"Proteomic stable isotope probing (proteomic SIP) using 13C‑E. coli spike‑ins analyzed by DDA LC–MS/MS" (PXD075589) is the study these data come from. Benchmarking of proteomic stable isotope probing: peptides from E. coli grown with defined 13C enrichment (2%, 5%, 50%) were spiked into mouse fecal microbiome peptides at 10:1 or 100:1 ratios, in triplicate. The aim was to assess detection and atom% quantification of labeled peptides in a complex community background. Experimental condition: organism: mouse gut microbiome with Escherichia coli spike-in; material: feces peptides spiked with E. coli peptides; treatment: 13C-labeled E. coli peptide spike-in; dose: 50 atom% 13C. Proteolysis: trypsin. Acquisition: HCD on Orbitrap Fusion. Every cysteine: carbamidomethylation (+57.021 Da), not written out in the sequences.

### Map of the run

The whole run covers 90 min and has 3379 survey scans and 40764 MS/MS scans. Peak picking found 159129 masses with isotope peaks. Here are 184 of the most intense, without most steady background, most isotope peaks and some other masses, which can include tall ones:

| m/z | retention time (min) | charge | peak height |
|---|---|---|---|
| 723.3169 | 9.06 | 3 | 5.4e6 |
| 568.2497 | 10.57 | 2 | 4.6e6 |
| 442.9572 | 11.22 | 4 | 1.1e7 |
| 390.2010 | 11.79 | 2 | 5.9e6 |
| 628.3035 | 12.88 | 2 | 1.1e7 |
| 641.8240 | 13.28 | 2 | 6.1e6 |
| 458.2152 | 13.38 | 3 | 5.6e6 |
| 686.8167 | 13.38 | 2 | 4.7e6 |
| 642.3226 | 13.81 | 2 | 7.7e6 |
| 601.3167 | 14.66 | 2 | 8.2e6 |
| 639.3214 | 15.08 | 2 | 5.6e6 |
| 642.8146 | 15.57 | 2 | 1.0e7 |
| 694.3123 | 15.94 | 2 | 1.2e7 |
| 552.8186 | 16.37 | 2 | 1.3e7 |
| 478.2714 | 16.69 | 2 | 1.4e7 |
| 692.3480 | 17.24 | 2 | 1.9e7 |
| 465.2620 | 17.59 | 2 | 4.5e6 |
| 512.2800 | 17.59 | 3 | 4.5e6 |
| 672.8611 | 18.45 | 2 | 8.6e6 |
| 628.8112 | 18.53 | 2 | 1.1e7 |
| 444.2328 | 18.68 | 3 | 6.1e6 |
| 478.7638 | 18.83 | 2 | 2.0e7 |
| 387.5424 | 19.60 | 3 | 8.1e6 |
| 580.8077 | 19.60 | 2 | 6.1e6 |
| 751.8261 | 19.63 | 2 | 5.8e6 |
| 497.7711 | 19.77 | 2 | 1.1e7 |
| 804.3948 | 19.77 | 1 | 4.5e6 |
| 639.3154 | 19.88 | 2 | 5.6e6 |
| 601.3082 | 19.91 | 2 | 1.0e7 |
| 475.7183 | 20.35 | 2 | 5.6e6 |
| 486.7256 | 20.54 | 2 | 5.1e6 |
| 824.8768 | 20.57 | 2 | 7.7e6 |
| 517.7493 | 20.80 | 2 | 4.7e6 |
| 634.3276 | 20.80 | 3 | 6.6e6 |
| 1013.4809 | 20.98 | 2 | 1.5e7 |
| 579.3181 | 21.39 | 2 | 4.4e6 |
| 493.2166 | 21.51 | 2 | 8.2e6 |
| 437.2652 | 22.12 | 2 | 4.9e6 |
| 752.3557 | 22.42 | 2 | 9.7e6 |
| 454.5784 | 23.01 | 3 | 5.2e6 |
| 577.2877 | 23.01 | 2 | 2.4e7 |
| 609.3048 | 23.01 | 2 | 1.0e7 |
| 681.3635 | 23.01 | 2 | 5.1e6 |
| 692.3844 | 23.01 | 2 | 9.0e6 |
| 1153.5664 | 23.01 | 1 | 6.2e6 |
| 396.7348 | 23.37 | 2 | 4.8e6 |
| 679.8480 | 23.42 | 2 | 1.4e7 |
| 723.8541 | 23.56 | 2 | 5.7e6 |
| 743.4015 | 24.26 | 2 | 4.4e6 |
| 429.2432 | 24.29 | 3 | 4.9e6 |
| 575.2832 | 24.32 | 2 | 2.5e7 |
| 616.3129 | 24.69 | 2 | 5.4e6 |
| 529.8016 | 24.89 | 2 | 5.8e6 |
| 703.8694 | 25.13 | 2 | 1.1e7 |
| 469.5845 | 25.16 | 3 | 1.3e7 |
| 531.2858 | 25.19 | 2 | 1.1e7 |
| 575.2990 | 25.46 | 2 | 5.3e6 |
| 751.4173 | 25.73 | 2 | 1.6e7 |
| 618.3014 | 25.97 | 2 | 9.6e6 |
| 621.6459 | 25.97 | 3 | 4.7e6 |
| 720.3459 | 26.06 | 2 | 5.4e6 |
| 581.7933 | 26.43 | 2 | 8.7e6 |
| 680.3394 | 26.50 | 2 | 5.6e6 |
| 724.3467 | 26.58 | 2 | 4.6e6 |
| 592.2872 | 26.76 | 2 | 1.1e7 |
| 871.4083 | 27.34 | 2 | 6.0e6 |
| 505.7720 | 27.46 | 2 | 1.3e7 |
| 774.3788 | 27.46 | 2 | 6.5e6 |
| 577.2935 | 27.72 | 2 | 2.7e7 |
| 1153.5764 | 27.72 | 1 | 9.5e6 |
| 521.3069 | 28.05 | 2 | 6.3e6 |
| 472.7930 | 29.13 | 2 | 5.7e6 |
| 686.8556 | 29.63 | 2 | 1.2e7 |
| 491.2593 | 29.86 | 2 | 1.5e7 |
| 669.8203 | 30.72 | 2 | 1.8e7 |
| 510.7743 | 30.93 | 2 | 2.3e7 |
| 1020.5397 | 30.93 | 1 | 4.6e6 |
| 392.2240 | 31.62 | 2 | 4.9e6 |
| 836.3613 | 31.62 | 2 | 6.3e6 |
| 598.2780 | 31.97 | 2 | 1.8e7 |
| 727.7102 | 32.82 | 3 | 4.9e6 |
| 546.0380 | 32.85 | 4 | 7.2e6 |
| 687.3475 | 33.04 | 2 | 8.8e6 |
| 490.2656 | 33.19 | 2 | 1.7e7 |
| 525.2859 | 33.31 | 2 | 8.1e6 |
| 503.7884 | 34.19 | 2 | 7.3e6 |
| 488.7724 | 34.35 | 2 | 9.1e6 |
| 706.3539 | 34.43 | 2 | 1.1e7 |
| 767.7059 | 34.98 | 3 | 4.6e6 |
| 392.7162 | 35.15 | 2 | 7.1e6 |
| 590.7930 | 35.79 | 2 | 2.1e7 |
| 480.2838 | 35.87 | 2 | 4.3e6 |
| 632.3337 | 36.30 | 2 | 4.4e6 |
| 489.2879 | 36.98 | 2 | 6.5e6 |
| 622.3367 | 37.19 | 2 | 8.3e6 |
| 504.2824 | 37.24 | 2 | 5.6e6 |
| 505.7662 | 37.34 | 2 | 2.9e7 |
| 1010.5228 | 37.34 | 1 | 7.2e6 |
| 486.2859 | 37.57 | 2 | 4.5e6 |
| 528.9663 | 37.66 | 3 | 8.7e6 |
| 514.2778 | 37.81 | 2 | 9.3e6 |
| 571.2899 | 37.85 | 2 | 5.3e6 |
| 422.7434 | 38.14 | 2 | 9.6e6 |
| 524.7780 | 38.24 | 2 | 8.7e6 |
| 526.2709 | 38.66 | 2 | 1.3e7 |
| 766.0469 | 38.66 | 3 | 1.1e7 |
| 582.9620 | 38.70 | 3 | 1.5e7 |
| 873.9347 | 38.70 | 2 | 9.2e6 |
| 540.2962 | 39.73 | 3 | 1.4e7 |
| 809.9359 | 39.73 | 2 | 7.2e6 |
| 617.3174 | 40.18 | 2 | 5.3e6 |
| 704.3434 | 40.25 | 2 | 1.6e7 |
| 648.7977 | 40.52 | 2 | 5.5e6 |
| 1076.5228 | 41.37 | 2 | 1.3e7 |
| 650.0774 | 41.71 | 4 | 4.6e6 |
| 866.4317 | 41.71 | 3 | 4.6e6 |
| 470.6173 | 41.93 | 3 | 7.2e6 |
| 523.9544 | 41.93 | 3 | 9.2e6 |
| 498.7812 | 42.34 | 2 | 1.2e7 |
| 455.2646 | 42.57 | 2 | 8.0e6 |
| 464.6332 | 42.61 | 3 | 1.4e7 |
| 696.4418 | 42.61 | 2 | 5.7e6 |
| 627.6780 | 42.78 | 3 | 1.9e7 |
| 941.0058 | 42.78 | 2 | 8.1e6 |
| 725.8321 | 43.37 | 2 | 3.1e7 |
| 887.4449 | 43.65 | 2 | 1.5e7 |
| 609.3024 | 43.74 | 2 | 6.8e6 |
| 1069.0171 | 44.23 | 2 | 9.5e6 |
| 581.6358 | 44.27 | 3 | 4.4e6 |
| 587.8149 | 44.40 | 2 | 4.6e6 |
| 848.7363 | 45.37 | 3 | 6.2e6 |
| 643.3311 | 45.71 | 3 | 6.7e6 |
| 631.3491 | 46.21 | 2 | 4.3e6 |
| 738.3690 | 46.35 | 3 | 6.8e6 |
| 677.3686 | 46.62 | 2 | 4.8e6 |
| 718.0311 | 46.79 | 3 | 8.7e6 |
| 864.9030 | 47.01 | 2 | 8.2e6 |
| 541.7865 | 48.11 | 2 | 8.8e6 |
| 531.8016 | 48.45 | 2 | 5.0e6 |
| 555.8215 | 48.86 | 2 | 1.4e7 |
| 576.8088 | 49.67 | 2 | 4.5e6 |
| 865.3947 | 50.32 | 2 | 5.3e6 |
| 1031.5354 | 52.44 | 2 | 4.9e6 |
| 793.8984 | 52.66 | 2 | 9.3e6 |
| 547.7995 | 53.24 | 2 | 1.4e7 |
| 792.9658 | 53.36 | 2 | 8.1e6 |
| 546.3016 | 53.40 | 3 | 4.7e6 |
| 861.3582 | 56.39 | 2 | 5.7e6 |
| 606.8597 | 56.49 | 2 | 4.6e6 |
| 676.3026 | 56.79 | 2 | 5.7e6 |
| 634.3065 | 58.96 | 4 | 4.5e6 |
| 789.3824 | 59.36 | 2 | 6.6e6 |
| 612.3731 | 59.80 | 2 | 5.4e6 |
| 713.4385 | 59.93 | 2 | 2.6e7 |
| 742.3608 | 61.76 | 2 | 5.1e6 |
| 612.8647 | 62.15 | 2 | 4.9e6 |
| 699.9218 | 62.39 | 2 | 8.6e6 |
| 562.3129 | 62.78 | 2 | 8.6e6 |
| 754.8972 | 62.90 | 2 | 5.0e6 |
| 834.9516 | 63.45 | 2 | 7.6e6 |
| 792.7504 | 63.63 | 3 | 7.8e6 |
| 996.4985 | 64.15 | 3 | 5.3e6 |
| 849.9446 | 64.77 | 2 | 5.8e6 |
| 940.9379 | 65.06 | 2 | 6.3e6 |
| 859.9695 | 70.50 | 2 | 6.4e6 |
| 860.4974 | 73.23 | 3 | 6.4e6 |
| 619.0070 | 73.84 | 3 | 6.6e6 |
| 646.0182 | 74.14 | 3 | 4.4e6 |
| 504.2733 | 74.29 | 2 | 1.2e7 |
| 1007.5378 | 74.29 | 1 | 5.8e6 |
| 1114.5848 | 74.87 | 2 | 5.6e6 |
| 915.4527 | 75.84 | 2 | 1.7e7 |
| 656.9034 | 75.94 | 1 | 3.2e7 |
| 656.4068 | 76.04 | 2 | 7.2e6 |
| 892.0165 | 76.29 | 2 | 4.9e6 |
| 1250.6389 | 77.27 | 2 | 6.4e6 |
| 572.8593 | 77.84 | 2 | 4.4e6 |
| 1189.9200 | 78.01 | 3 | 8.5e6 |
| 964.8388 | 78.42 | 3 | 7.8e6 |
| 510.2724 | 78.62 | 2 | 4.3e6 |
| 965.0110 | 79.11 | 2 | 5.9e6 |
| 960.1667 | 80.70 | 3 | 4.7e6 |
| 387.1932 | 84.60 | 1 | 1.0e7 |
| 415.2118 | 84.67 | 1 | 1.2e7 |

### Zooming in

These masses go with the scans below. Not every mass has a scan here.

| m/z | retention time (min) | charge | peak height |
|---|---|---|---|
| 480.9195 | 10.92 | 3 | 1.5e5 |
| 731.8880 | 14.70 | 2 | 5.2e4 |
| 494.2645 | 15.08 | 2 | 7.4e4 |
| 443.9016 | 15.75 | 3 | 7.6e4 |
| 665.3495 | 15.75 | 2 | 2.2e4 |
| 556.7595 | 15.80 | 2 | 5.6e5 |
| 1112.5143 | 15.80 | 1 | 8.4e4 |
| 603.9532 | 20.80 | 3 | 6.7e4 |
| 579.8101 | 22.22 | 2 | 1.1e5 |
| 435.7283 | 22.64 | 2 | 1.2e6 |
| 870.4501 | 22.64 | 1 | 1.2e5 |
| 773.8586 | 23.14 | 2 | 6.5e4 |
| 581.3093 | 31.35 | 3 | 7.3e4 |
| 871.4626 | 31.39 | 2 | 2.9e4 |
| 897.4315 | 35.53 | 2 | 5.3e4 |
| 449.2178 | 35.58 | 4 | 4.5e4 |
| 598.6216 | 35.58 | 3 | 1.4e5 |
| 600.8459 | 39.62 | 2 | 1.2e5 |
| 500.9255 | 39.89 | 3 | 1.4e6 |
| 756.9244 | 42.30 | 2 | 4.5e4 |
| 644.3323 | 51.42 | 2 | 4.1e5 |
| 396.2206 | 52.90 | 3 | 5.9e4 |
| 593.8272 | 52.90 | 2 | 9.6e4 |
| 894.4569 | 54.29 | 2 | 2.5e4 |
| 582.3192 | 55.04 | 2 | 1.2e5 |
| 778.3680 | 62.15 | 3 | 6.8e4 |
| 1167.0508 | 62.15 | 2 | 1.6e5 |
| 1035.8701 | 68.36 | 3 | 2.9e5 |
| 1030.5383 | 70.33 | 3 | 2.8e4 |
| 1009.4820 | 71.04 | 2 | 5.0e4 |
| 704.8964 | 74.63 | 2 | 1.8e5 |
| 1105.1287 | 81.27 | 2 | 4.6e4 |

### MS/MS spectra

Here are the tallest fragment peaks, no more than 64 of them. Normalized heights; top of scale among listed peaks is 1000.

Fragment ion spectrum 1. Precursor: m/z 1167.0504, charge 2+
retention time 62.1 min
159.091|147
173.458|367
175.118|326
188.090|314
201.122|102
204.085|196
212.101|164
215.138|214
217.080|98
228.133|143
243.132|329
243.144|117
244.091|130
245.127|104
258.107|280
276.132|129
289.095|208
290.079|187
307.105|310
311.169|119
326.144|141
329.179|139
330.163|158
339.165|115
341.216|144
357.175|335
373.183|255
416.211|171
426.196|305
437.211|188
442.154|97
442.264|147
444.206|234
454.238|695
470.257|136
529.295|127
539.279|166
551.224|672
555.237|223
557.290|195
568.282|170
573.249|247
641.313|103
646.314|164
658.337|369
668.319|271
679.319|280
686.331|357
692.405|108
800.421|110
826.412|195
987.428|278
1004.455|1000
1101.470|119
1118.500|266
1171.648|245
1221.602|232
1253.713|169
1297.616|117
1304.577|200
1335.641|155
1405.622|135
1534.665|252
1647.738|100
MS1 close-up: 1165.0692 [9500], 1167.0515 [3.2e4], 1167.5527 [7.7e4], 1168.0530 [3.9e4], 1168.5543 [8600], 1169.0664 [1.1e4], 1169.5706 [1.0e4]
Assignments: 307.105 = y2, 551.224 = y4, 679.319 = y5, 1004.455 = y8, 1118.500 = y9, 1304.577 = y10, 1405.622 = y11, 1534.665 = y12, 1647.738 = y13, 243.132 = b2, 330.163 = b3, 573.249 = b6, 686.331 = b7, 289.095 = y2-H2O, 290.079 = y2-NH3, 987.428 = y8-NH3, 1101.470 = y9-NH3, 555.237 = b6-H2O, 668.319 = b7-H2O, 215.138 = a2, 658.337 = a7, 212.101 = int(NP), 217.080 = int(ES), 228.133 = int(GGL), 243.144 = int(NK), 244.091 = int(EGG), 245.127 = int(PF), 276.132 = int(FQ), 326.144 = int(NPN), 341.216 = int(GGLI), 357.175 = int(EGGL), 373.183 = int(PFQ), 454.238 = int(PNNK), 159.091 = W immonium
Rank 1: IESEGGLIETWNPNNKPFQC (99%)

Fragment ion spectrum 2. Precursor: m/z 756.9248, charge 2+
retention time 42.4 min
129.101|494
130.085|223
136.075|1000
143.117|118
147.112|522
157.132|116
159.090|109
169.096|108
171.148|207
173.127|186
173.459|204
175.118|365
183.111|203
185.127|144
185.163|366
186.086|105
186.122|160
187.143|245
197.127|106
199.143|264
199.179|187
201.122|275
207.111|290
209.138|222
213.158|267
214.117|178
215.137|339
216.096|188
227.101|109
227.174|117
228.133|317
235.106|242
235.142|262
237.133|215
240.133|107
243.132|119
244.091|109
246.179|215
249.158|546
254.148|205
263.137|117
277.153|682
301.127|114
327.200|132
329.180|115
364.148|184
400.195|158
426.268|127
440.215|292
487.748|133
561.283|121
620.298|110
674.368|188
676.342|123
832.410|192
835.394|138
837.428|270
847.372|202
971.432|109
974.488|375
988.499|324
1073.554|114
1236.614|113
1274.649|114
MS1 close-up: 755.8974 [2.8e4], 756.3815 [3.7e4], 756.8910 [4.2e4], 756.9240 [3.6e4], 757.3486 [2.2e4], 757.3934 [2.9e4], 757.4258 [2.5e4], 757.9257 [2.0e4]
Assignments: 147.112 = y1, 832.410 = y8, 988.499 = y10, 199.143 = b2, 426.268 = b4, 129.101 = y1-H2O, 130.085 = y1-NH3, 171.148 = a2
Rank 1: VVINVGVGDAIQNSK (90%)

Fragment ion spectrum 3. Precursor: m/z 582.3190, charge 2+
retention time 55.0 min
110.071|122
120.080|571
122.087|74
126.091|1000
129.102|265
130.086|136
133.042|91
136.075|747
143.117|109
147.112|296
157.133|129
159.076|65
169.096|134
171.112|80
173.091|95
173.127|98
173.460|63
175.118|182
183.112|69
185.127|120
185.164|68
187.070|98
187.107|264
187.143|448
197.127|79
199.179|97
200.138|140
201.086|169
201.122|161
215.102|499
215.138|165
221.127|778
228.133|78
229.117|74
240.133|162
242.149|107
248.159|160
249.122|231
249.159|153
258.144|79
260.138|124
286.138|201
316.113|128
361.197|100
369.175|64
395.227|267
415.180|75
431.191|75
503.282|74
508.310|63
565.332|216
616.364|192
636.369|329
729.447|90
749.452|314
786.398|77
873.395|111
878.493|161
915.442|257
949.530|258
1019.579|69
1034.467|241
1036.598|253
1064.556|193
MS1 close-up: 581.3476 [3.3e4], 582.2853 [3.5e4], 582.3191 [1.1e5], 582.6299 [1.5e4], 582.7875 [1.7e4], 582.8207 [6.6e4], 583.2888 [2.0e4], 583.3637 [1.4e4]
Assignments: 147.112 = y1, 248.159 = y2, 395.227 = y3, 508.310 = y4, 565.332 = y5, 636.369 = y6, 749.452 = y7, 878.493 = y8, 949.530 = y9, 1064.556 = y10, 215.102 = b2, 286.138 = b3, 415.180 = b4, 129.102 = y1-H2O, 130.086 = y1-NH3, 187.107 = a2, 258.144 = a3, 242.149 = int(LAG), 316.113 = int(DAE), 120.080 = F immonium
Rank 1: VDAELAGLFTK (99%)

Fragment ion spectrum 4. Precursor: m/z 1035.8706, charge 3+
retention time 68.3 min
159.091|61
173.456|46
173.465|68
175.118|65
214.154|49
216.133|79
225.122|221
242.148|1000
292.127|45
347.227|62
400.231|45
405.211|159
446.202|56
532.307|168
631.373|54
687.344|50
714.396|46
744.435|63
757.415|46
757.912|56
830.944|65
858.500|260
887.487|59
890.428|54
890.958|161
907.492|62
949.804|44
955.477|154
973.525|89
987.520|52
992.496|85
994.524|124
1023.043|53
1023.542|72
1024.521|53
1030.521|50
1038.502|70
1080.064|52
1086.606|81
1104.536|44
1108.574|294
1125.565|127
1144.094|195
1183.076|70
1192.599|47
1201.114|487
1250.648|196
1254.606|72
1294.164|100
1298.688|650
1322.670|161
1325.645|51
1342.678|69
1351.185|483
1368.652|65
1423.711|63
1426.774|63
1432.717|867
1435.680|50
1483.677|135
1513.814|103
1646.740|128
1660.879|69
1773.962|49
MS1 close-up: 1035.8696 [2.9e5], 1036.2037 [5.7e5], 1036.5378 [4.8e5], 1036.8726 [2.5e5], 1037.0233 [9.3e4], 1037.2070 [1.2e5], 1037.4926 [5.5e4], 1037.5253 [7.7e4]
Assignments: nothing assigned
Rank 1: no confident match

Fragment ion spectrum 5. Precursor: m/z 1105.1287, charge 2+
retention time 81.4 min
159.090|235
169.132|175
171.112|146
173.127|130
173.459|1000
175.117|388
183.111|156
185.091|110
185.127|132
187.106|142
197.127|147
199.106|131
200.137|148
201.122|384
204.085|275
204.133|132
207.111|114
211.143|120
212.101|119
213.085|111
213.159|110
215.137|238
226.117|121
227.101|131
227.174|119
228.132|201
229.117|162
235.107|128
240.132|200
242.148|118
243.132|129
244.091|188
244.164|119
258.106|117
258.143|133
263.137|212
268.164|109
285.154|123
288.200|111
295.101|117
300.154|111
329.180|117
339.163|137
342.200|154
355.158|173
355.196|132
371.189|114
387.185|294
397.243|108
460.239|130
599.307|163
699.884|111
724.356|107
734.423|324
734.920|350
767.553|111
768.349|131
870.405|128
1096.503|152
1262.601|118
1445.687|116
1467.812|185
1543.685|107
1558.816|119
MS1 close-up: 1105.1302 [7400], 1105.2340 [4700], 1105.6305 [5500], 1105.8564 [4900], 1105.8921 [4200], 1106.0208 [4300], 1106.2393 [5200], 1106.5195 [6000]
Assignments: nothing assigned
Rank 1: unknown

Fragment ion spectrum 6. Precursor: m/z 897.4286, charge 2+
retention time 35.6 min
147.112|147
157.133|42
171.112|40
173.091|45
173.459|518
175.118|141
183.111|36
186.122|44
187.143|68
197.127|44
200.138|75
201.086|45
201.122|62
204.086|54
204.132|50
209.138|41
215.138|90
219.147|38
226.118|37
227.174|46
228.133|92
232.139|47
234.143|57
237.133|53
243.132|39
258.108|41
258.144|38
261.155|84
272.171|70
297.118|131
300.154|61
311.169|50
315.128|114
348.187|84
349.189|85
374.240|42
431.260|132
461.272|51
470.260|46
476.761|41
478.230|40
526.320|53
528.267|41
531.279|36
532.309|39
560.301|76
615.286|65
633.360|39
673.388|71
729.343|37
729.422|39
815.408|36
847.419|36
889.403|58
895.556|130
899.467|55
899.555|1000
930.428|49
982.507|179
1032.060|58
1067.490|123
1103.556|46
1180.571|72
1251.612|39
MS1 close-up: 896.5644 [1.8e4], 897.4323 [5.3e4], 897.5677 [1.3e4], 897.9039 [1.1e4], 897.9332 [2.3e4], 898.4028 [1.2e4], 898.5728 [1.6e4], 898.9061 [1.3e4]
Assignments: 147.112 = y1, 349.189 = y3, 478.230 = y4, 615.286 = y5, 815.408 = y7, 930.428 = y8, 1067.490 = y9, 1180.571 = y10, 1251.612 = y11, 201.086 = b2, 315.128 = b3, 200.138 = y2-H2O, 201.122 = y2-NH3, 297.118 = b3-H2O, 173.091 = a2
Rank 1: EANLDAIHDTVHEMAK (99%)

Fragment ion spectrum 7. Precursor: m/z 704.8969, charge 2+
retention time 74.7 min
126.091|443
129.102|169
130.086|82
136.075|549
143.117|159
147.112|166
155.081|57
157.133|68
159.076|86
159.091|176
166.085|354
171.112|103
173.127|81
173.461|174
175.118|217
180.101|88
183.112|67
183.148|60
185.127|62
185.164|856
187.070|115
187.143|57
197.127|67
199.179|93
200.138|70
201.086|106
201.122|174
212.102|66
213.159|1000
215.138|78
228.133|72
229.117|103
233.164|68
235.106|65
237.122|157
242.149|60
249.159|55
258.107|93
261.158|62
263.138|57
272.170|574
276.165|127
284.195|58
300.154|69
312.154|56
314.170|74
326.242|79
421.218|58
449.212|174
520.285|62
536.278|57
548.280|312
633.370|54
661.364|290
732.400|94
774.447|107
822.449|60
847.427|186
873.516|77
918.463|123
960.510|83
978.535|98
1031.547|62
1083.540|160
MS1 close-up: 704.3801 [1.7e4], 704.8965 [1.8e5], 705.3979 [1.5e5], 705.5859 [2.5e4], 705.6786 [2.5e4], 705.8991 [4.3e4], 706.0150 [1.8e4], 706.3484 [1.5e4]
Assignments: 166.085 = y1, 237.122 = y2, 1083.540 = y10, 213.159 = b2, 326.242 = b3, 774.447 = b7, 873.516 = b8, 185.164 = a2, 258.107 = int(ADA), 284.195 = int(VIA), 300.154 = int(IAD), 312.154 = int(PVD), 449.212 = int(PVDH), 548.280 = int(PVDHV), 661.364 = int(PVDHVI)
Rank 1: IVLPVDHVIADAF (99%)

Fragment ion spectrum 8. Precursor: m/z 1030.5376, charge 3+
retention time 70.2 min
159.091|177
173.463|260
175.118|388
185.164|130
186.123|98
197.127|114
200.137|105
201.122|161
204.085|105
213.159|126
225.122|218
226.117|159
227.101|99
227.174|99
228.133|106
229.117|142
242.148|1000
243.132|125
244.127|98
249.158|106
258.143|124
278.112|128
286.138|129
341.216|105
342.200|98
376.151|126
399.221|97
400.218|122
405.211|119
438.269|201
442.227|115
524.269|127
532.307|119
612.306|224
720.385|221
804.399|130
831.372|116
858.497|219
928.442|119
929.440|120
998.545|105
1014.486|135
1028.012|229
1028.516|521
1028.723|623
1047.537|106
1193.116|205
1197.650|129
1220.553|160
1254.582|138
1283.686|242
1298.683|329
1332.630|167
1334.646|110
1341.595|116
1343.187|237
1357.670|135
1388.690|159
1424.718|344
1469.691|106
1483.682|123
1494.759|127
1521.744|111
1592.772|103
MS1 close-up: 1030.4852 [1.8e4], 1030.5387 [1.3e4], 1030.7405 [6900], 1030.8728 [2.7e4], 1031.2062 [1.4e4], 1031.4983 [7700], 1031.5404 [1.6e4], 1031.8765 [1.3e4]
Assignments: 532.307 = y6, 858.497 = y10, 1298.683 = y14, 1193.116 = y25²⁺, 1343.187 = y29²⁺, 1424.718 = y30²⁺, 242.148 = b2, 405.211 = b3, 1592.772 = b16, 201.122 = y4-NH3²⁺, 258.143 = y6-NH3²⁺, 225.122 = b2-NH3, 929.440 = b10-H2O, 226.117 = int(GSV-H2O), 228.133 = int(GGL), 244.127 = int(GSV), 278.112 = int(YGG), 286.138 = int(IDG)
Rank 1: IQYGGSVNAGNAAELFAKPDIDGGLVGGASLK (90%)

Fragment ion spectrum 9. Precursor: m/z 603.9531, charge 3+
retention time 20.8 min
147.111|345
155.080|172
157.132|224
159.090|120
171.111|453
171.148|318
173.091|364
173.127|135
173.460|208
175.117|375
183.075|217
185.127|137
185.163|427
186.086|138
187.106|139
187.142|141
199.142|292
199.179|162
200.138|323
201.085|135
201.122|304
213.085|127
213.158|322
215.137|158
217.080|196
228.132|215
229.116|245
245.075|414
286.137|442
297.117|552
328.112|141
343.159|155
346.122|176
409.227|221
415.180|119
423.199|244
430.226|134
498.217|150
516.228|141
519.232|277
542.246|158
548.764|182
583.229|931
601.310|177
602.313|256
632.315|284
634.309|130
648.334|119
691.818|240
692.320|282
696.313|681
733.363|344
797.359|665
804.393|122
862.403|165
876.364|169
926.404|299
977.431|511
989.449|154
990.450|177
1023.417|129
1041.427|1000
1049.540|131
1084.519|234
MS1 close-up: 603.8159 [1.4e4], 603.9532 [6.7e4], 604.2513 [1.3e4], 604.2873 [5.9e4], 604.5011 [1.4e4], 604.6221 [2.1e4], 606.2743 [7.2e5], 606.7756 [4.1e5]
Assignments: 147.111 = y1, 542.246 = y9²⁺, 634.309 = y11²⁺, 691.818 = y12²⁺, 201.085 = b2, 200.138 = y2-H2O, 201.122 = y2-NH3, 430.226 = y4-CH4SO, 183.075 = b2-H2O, 297.117 = b3-H2O, 173.091 = a2, 692.320 = y12²⁺ 13C
Rank 1: EANLDAIHDTVHEM(ox)AK (90%)

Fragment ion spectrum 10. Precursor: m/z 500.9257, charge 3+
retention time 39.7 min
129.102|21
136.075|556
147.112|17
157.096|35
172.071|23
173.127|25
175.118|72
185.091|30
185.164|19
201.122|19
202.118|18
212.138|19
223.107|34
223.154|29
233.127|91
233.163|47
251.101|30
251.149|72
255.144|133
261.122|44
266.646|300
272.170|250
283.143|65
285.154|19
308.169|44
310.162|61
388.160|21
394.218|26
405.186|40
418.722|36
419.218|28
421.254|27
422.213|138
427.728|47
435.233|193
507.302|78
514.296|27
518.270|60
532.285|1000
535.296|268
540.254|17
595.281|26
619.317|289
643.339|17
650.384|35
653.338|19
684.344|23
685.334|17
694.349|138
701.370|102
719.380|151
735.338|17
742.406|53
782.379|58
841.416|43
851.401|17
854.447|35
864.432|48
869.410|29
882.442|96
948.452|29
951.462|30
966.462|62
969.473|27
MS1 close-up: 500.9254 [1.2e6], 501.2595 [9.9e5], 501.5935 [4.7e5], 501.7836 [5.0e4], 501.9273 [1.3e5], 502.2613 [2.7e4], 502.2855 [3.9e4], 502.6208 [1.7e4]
Assignments: 175.118 = y1, 272.170 = y2, 435.233 = y3, 532.285 = y4, 266.646 = y4²⁺, 619.317 = y5, 310.162 = y5²⁺, 782.379 = y6, 869.410 = y7, 966.462 = y8, 172.071 = b2, 285.154 = b3, 422.213 = b4, 535.296 = b5, 719.380 = b7, 882.442 = b8, 969.473 = b9, 255.144 = y2-NH3, 851.401 = y7-H2O, 948.452 = y8-H2O, 405.186 = b4-NH3, 518.270 = b5-NH3, 701.370 = b7-H2O, 864.432 = b8-H2O, 951.462 = b9-H2O, 394.218 = a4, 507.302 = a5, 854.447 = a8, 157.096 = int(PS-CO), 185.091 = int(PS), 223.107 = int(SY-CO), 223.154 = int(LH-CO), 233.127 = int(PY-CO), 251.101 = int(SY), 251.149 = int(LH), 261.122 = int(PY), 308.169 = int(GLH), 421.254 = int(GLHL), 136.075 = Y immonium
Rank 1: NGLHLPSYSPYPR (99%)

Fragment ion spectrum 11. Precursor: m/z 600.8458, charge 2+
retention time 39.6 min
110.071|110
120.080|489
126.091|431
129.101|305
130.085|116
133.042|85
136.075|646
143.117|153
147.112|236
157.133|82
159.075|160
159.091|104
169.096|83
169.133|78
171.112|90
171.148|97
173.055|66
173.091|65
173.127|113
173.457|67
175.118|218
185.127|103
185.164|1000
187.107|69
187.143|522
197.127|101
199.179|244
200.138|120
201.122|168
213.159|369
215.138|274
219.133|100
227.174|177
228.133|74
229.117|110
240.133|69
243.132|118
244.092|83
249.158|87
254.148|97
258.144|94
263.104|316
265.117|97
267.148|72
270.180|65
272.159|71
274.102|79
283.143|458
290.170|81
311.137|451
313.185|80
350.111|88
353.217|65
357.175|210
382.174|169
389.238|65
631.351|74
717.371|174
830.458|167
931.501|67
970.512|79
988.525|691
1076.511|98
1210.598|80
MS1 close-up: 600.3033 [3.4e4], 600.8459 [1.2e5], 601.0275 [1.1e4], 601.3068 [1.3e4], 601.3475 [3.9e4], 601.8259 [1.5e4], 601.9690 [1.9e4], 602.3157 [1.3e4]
Assignments: 147.112 = y1, 389.238 = y3, 717.371 = y6, 830.458 = y7, 931.501 = y8, 988.525 = y9, 213.159 = b2, 270.180 = b3, 129.101 = y1-H2O, 130.085 = y1-NH3, 258.144 = y2-H2O, 970.512 = y9-H2O, 353.217 = b4-H2O, 185.164 = a2, 254.148 = int(GTI-H2O), 272.159 = int(GTI), 313.185 = int(QAI)
Rank 1: LVGTIEQAIEK (99%)

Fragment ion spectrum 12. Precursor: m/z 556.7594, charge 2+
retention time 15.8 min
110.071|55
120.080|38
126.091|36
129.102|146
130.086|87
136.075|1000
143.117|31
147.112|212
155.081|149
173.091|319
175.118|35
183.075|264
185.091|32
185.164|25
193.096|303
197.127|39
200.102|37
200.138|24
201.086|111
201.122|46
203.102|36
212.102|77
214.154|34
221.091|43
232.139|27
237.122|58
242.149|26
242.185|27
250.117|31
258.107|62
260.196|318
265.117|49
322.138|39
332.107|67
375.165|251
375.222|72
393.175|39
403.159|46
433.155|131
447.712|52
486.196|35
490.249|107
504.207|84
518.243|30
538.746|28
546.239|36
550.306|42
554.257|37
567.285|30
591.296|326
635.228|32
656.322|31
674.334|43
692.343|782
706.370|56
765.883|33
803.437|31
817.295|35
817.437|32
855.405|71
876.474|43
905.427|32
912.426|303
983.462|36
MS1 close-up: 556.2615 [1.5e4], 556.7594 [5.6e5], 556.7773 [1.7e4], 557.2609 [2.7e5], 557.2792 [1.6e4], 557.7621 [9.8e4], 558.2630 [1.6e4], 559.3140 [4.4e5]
Assignments: 147.112 = y1, 260.196 = y2, 375.222 = y3, 490.249 = y4, 591.296 = y5, 692.343 = y6, 855.405 = y7, 912.426 = y8, 983.462 = y9, 201.086 = b2, 258.107 = b3, 129.102 = y1-H2O, 130.086 = y1-NH3, 242.185 = y2-H2O, 674.334 = y6-H2O, 447.712 = y8-H2O²⁺, 183.075 = b2-H2O, 403.159 = b4-H2O, 504.207 = b5-H2O, 173.091 = a2, 185.091 = int(TT-H2O), 193.096 = int(GY-CO), 203.102 = int(TT), 221.091 = int(GY), 237.122 = int(YT-CO), 265.117 = int(YT), 322.138 = int(GYT), 332.107 = int(TDD), 393.175 = int(AGYT), 433.155 = int(TTDD), 136.075 = Y immonium
Rank 1: EAGYTTDDIK (99%)

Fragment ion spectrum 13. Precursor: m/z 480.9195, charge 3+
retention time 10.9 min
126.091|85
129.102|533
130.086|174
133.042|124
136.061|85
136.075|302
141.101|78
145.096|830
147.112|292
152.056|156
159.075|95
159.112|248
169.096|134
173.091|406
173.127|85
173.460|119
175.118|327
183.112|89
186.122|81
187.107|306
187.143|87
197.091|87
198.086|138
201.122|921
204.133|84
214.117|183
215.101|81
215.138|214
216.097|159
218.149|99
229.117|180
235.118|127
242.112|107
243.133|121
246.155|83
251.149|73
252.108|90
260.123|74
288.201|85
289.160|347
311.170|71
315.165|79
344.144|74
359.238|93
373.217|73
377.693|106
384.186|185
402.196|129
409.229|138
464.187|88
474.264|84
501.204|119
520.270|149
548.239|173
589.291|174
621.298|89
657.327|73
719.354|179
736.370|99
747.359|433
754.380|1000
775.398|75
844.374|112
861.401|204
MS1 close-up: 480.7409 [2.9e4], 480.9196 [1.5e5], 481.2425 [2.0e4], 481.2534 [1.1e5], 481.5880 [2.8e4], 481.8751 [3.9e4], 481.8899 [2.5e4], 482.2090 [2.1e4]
Assignments: 147.112 = y1, 218.149 = y2, 145.096 = y3²⁺, 520.270 = y6, 657.327 = y7, 754.380 = y8, 377.693 = y8²⁺, 173.091 = b2, 260.123 = b3, 129.102 = y1-H2O, 130.086 = y1-NH3, 201.122 = y2-NH3, 736.370 = y8-H2O, 242.112 = b3-H2O, 198.086 = int(SGA-H2O), 216.097 = int(SGA), 315.165 = int(VNT), 402.196 = int(SVNT)
Rank 1: TASVNTIPHSSGAAK (99%)

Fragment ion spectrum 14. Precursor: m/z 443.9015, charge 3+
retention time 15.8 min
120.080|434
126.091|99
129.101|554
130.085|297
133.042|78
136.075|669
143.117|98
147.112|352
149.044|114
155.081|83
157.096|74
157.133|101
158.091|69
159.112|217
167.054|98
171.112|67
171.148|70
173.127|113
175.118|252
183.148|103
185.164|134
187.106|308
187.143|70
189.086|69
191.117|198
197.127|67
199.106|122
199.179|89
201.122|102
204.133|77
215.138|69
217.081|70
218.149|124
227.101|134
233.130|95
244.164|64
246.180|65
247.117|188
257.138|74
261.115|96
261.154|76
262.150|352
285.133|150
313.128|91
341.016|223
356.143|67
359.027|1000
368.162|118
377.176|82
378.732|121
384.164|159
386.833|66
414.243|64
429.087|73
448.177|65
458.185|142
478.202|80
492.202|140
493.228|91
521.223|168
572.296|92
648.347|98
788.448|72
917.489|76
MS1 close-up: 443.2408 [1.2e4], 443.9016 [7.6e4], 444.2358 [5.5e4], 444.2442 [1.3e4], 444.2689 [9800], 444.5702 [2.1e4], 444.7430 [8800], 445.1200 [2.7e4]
Assignments: 147.112 = y1, 218.149 = y2, 788.448 = y7, 917.489 = y8, 572.296 = y10²⁺, 187.106 = b2, 129.101 = y1-H2O, 130.085 = y1-NH3, 201.122 = y2-NH3, 159.112 = a2
Rank 1: VSPEEAEELKAK (90%)

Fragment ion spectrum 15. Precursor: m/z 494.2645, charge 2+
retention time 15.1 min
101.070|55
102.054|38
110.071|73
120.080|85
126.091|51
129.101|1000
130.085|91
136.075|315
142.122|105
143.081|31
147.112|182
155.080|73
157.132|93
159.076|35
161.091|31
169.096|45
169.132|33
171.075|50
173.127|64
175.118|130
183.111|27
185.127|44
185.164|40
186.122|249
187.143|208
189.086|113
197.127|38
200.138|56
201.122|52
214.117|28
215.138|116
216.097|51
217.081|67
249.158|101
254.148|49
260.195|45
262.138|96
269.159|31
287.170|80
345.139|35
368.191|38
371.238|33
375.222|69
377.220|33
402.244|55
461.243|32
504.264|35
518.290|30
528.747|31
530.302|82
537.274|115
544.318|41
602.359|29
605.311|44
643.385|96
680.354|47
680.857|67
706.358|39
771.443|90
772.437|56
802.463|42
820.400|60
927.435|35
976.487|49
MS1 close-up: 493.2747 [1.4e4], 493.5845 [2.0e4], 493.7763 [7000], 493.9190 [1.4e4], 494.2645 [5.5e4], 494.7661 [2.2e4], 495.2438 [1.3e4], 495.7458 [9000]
Assignments: 175.118 = y1, 530.302 = y5, 643.385 = y6, 216.097 = b2, 345.139 = b3, 101.070 = Q immonium, 102.054 = E immonium
Rank 1: TNELGQGLR (65%) or SGAPVAEDIK as its M+1 isotope (10%) or something unlisted (25%)
More than one sequence is compatible with the scan.

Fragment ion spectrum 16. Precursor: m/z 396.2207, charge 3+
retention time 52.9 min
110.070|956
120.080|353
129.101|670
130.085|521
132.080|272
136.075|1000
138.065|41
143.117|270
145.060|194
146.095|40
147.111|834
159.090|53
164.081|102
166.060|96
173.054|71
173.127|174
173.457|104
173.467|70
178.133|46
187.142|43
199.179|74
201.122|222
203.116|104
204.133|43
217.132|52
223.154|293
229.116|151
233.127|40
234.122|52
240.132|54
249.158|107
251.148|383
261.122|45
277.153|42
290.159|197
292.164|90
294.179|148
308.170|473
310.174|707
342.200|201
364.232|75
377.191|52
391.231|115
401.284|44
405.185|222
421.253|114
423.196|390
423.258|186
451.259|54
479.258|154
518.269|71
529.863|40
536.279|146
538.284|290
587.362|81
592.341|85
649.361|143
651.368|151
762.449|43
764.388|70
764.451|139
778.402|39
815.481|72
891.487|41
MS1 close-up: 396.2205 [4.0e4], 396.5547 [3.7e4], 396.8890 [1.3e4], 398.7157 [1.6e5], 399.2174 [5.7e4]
Assignments: 147.111 = y1, 310.174 = y2, 423.258 = y3, 538.284 = y4, 651.368 = y5, 764.451 = y6, 451.259 = y7²⁺, 173.054 = b2, 423.196 = b4, 536.279 = b5, 649.361 = b6, 764.388 = b7, 129.101 = y1-H2O, 130.085 = y1-NH3, 292.164 = y2-H2O, 405.185 = b4-H2O, 518.269 = b5-H2O, 145.060 = a2, 201.122 = int(ID-CO), 223.154 = int(IH-CO), 229.116 = int(ID), 249.158 = int(LY-CO), 251.148 = int(IH), 277.153 = int(LY), 308.170 = int(GIH), 342.200 = int(IID), 364.232 = int(IHI), 421.253 = int(GIHI), 479.258 = int(HIID), 110.070 = H immonium, 136.075 = Y immonium
Rank 1: N(deam)GIHIIDLYK (98%)

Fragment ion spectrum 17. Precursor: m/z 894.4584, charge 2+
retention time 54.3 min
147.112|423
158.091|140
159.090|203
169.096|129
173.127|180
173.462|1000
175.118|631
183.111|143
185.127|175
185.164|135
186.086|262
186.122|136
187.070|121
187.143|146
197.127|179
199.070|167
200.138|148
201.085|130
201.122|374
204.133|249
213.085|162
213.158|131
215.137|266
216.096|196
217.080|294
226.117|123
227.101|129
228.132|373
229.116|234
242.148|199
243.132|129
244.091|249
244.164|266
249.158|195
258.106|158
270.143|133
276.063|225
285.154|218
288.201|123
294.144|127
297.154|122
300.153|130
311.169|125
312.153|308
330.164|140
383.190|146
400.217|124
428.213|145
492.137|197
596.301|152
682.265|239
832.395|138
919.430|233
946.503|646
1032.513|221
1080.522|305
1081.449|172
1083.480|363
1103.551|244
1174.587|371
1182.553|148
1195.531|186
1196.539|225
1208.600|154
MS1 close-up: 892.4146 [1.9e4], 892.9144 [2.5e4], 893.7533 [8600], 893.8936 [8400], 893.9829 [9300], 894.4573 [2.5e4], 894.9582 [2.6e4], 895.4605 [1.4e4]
Assignments: 147.112 = y1, 204.133 = y2, 832.395 = y8, 919.430 = y9, 1032.513 = y10, 1103.551 = y11, 1174.587 = y12, 217.080 = b2, 330.164 = b3, 186.122 = y2-H2O, 199.070 = b2-H2O, 312.153 = b3-H2O, 383.190 = b4-H2O, 596.301 = b6-H2O, 242.148 = int(VAA), 258.106 = int(AAD), 285.154 = int(ANV), 300.153 = int(EIG)
Rank 1: ESIANVAAISAADEEIGK (99%)

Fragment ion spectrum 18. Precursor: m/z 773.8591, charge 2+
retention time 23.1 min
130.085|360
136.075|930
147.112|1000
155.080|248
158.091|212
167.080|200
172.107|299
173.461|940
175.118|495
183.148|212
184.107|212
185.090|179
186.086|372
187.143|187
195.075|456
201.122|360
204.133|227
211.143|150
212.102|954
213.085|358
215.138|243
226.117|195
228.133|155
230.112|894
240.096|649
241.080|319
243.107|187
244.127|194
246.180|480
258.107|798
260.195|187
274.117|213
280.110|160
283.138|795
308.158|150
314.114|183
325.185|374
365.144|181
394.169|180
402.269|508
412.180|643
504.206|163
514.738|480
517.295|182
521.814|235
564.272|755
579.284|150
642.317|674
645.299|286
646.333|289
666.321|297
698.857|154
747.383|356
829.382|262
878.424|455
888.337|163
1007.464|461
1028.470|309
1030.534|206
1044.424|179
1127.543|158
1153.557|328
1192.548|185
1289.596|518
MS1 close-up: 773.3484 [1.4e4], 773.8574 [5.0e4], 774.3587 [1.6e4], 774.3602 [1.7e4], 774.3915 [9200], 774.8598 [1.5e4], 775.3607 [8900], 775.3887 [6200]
Assignments: 147.112 = y1, 246.180 = y2, 402.269 = y4, 517.295 = y5, 646.333 = y6, 747.383 = y7, 878.424 = y8, 1007.464 = y9, 1192.548 = y11, 1289.596 = y12, 645.299 = y12²⁺, 258.107 = b2, 412.180 = b4, 130.085 = y1-NH3, 240.096 = b2-H2O, 241.080 = b2-NH3, 394.169 = b4-H2O, 230.112 = a2, 283.138 = int(PGQ)
Rank 1: QEPGQEMTEDGVVK (99%)

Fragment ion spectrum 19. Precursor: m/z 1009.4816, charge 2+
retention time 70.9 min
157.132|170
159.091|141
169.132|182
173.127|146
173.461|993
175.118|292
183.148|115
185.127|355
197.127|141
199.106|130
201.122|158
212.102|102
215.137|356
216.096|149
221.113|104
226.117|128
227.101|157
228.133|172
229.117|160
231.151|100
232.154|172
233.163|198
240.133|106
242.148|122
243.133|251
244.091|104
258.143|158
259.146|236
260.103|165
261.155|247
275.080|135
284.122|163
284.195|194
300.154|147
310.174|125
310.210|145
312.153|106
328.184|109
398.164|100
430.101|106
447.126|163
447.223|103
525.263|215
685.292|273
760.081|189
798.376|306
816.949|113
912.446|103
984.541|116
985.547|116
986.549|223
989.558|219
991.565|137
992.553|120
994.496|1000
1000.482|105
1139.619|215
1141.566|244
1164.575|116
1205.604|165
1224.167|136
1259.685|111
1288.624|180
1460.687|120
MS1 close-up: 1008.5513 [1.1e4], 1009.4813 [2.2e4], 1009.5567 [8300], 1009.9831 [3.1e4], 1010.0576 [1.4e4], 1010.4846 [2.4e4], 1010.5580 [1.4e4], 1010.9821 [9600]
Assignments: 310.174 = y2, 525.263 = y5, 685.292 = y6, 798.376 = y7, 994.496 = y9, 1141.566 = y10, 1288.624 = y11, 1460.687 = y13, 185.127 = b2, 284.195 = b3, 157.132 = a2, 216.096 = int(GSA), 310.210 = int(PVL), 447.126 = int(CNGD)
Rank 1: IAVCNGDFFPVLCGSAYK (99%)

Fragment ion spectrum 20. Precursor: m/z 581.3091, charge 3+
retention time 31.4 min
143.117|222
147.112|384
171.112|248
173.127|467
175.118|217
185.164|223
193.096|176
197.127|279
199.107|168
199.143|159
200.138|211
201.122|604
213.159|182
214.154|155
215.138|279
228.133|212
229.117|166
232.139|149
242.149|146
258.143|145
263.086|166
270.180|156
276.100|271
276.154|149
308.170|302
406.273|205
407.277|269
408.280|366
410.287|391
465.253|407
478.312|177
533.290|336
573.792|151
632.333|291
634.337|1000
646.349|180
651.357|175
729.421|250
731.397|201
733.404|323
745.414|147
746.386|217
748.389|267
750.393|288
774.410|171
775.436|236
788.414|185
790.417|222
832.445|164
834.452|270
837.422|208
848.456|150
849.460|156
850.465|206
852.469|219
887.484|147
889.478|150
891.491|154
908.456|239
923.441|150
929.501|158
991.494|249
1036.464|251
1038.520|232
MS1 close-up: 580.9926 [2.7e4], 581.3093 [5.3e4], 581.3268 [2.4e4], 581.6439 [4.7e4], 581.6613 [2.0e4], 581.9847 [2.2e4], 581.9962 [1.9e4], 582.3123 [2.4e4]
Assignments: 147.112 = y1, 276.154 = y2, 533.290 = y5, 634.337 = y6, 733.404 = y7, 834.452 = y8, 171.112 = b2, 308.170 = b3, 651.357 = b6, 837.422 = b8, 908.456 = b9, 258.143 = y2-H2O, 887.484 = y9-H2O, 991.494 = b10-H2O, 143.117 = a2
Rank 1: IGHPFVEGATVTGTVEK (99%)

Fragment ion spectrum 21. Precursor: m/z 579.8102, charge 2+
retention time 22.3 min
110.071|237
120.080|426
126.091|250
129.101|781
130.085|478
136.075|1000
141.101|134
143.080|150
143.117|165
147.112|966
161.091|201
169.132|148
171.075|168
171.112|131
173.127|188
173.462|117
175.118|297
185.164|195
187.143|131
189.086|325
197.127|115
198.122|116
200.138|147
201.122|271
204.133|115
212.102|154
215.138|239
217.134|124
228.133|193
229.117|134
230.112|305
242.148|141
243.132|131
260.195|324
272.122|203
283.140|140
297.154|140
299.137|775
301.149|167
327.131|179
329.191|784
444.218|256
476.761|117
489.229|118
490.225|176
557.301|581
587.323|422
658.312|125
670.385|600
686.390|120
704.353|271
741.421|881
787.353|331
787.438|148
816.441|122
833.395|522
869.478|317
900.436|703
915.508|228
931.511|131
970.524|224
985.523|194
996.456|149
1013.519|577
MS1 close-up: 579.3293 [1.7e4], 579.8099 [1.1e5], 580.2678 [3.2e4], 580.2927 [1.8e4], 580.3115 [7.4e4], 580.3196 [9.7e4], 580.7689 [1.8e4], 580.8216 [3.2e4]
Assignments: 175.118 = y1, 329.191 = y3, 444.218 = y4, 557.301 = y5, 670.385 = y6, 741.421 = y7, 869.478 = y8, 970.524 = y9, 189.086 = b2, 489.229 = b5, 476.761 = y9-H2O²⁺, 171.075 = b2-H2O, 272.122 = b3-H2O, 161.091 = a2, 283.140 = int(TQA-H2O), 301.149 = int(TQA)
Rank 1: TSTQAILDGPR (99%)

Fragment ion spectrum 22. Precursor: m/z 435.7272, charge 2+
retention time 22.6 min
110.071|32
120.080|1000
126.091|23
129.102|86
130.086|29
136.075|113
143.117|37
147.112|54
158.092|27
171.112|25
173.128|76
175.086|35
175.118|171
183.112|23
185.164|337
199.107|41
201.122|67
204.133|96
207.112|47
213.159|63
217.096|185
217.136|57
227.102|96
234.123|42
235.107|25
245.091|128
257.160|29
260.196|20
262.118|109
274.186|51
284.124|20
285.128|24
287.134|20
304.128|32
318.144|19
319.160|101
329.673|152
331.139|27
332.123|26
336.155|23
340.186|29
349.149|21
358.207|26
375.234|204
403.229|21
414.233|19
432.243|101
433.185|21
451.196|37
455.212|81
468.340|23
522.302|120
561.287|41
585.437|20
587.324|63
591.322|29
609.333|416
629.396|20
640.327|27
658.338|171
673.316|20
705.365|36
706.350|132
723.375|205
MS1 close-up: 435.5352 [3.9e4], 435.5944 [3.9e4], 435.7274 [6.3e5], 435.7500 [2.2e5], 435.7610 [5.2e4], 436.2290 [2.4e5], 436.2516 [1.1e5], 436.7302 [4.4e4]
Assignments: 175.118 = y1, 274.186 = y2, 375.234 = y3, 522.302 = y4, 609.333 = y5, 723.375 = y6, 262.118 = b2, 349.149 = b3, 158.092 = y1-NH3, 257.160 = y2-NH3, 358.207 = y3-NH3, 591.322 = y5-H2O, 705.365 = y6-H2O, 706.350 = y6-NH3, 245.091 = b2-NH3, 331.139 = b3-H2O, 332.123 = b3-NH3, 234.123 = a2, 173.128 = int(TV-CO), 183.112 = int(TV-H2O), 201.122 = int(TV), 207.112 = int(SF-CO), 217.096 = int(SF-H2O), 235.107 = int(SF), 318.144 = int(SFT-H2O), 336.155 = int(SFT), 120.080 = F immonium
Rank 1: FNSFTVR (95%)

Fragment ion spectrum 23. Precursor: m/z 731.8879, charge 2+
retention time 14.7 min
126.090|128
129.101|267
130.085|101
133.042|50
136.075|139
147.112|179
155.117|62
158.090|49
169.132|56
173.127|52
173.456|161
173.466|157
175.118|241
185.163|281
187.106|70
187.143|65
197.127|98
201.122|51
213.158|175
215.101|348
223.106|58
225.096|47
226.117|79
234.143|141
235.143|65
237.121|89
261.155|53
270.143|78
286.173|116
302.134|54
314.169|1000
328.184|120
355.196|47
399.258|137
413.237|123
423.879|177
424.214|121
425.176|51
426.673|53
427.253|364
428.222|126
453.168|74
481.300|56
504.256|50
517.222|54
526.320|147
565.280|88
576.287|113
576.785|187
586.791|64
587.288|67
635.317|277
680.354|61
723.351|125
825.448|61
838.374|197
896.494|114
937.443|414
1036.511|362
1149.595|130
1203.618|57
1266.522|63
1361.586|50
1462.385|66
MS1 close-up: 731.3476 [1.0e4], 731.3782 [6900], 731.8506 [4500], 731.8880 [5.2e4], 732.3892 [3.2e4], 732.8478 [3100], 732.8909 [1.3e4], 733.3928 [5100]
Assignments: 147.112 = y1, 234.143 = y2, 428.222 = y4, 565.280 = y5, 723.351 = y7, 838.374 = y8, 937.443 = y9, 1036.511 = y10, 1149.595 = y11, 215.101 = b2, 314.169 = b3, 427.253 = b4, 526.320 = b5, 129.101 = y1-H2O, 130.085 = y1-NH3, 187.106 = a2, 286.173 = a3, 399.258 = a4, 185.163 = int(VI-CO), 213.158 = int(VI), 225.096 = int(HS), 302.134 = int(VDS), 328.184 = int(DVI)
Rank 1: VDVIVVDSAHGHSK (99%)

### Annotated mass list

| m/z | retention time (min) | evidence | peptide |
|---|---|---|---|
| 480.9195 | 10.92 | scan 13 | TASVNTIPHSSGAAK |
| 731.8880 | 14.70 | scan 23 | VDVIVVDSAHGHSK |
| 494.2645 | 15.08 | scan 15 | TNELGQGLR (uncertain) |
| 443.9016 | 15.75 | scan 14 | VSPEEAEELKAK |
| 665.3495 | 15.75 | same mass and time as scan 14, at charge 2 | VSPEEAEELKAK |
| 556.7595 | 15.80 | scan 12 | EAGYTTDDIK |
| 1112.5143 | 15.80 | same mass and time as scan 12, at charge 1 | EAGYTTDDIK |
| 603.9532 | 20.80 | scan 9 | EANLDAIHDTVHEM(ox)AK |
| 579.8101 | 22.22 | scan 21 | TSTQAILDGPR |
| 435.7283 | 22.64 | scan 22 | FNSFTVR |
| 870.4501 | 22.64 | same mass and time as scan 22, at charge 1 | FNSFTVR |
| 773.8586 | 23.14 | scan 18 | QEPGQEMTEDGVVK |
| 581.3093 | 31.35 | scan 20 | IGHPFVEGATVTGTVEK |
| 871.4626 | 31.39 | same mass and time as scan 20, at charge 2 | IGHPFVEGATVTGTVEK |
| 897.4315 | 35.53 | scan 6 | EANLDAIHDTVHEMAK |
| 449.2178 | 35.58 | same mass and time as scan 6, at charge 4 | EANLDAIHDTVHEMAK |
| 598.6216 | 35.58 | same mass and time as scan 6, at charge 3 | EANLDAIHDTVHEMAK |
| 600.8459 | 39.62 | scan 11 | LVGTIEQAIEK |
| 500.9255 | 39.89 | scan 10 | NGLHLPSYSPYPR |
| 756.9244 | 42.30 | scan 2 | VVINVGVGDAIQNSK |
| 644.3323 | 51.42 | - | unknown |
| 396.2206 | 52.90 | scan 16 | N(deam)GIHIIDLYK |
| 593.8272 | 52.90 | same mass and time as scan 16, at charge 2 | N(deam)GIHIIDLYK |
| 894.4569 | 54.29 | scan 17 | ESIANVAAISAADEEIGK |
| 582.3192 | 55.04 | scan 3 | VDAELAGLFTK |
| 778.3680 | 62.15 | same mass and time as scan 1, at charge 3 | IESEGGLIETWNPNNKPFQC |
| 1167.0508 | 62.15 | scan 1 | IESEGGLIETWNPNNKPFQC |
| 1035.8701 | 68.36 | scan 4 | unknown |
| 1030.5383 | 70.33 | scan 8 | IQYGGSVNAGNAAELFAKPDIDGGLVGGASLK |
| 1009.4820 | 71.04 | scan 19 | IAVCNGDFFPVLCGSAYK |
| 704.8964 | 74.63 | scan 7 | IVLPVDHVIADAF |
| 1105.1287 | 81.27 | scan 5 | unknown |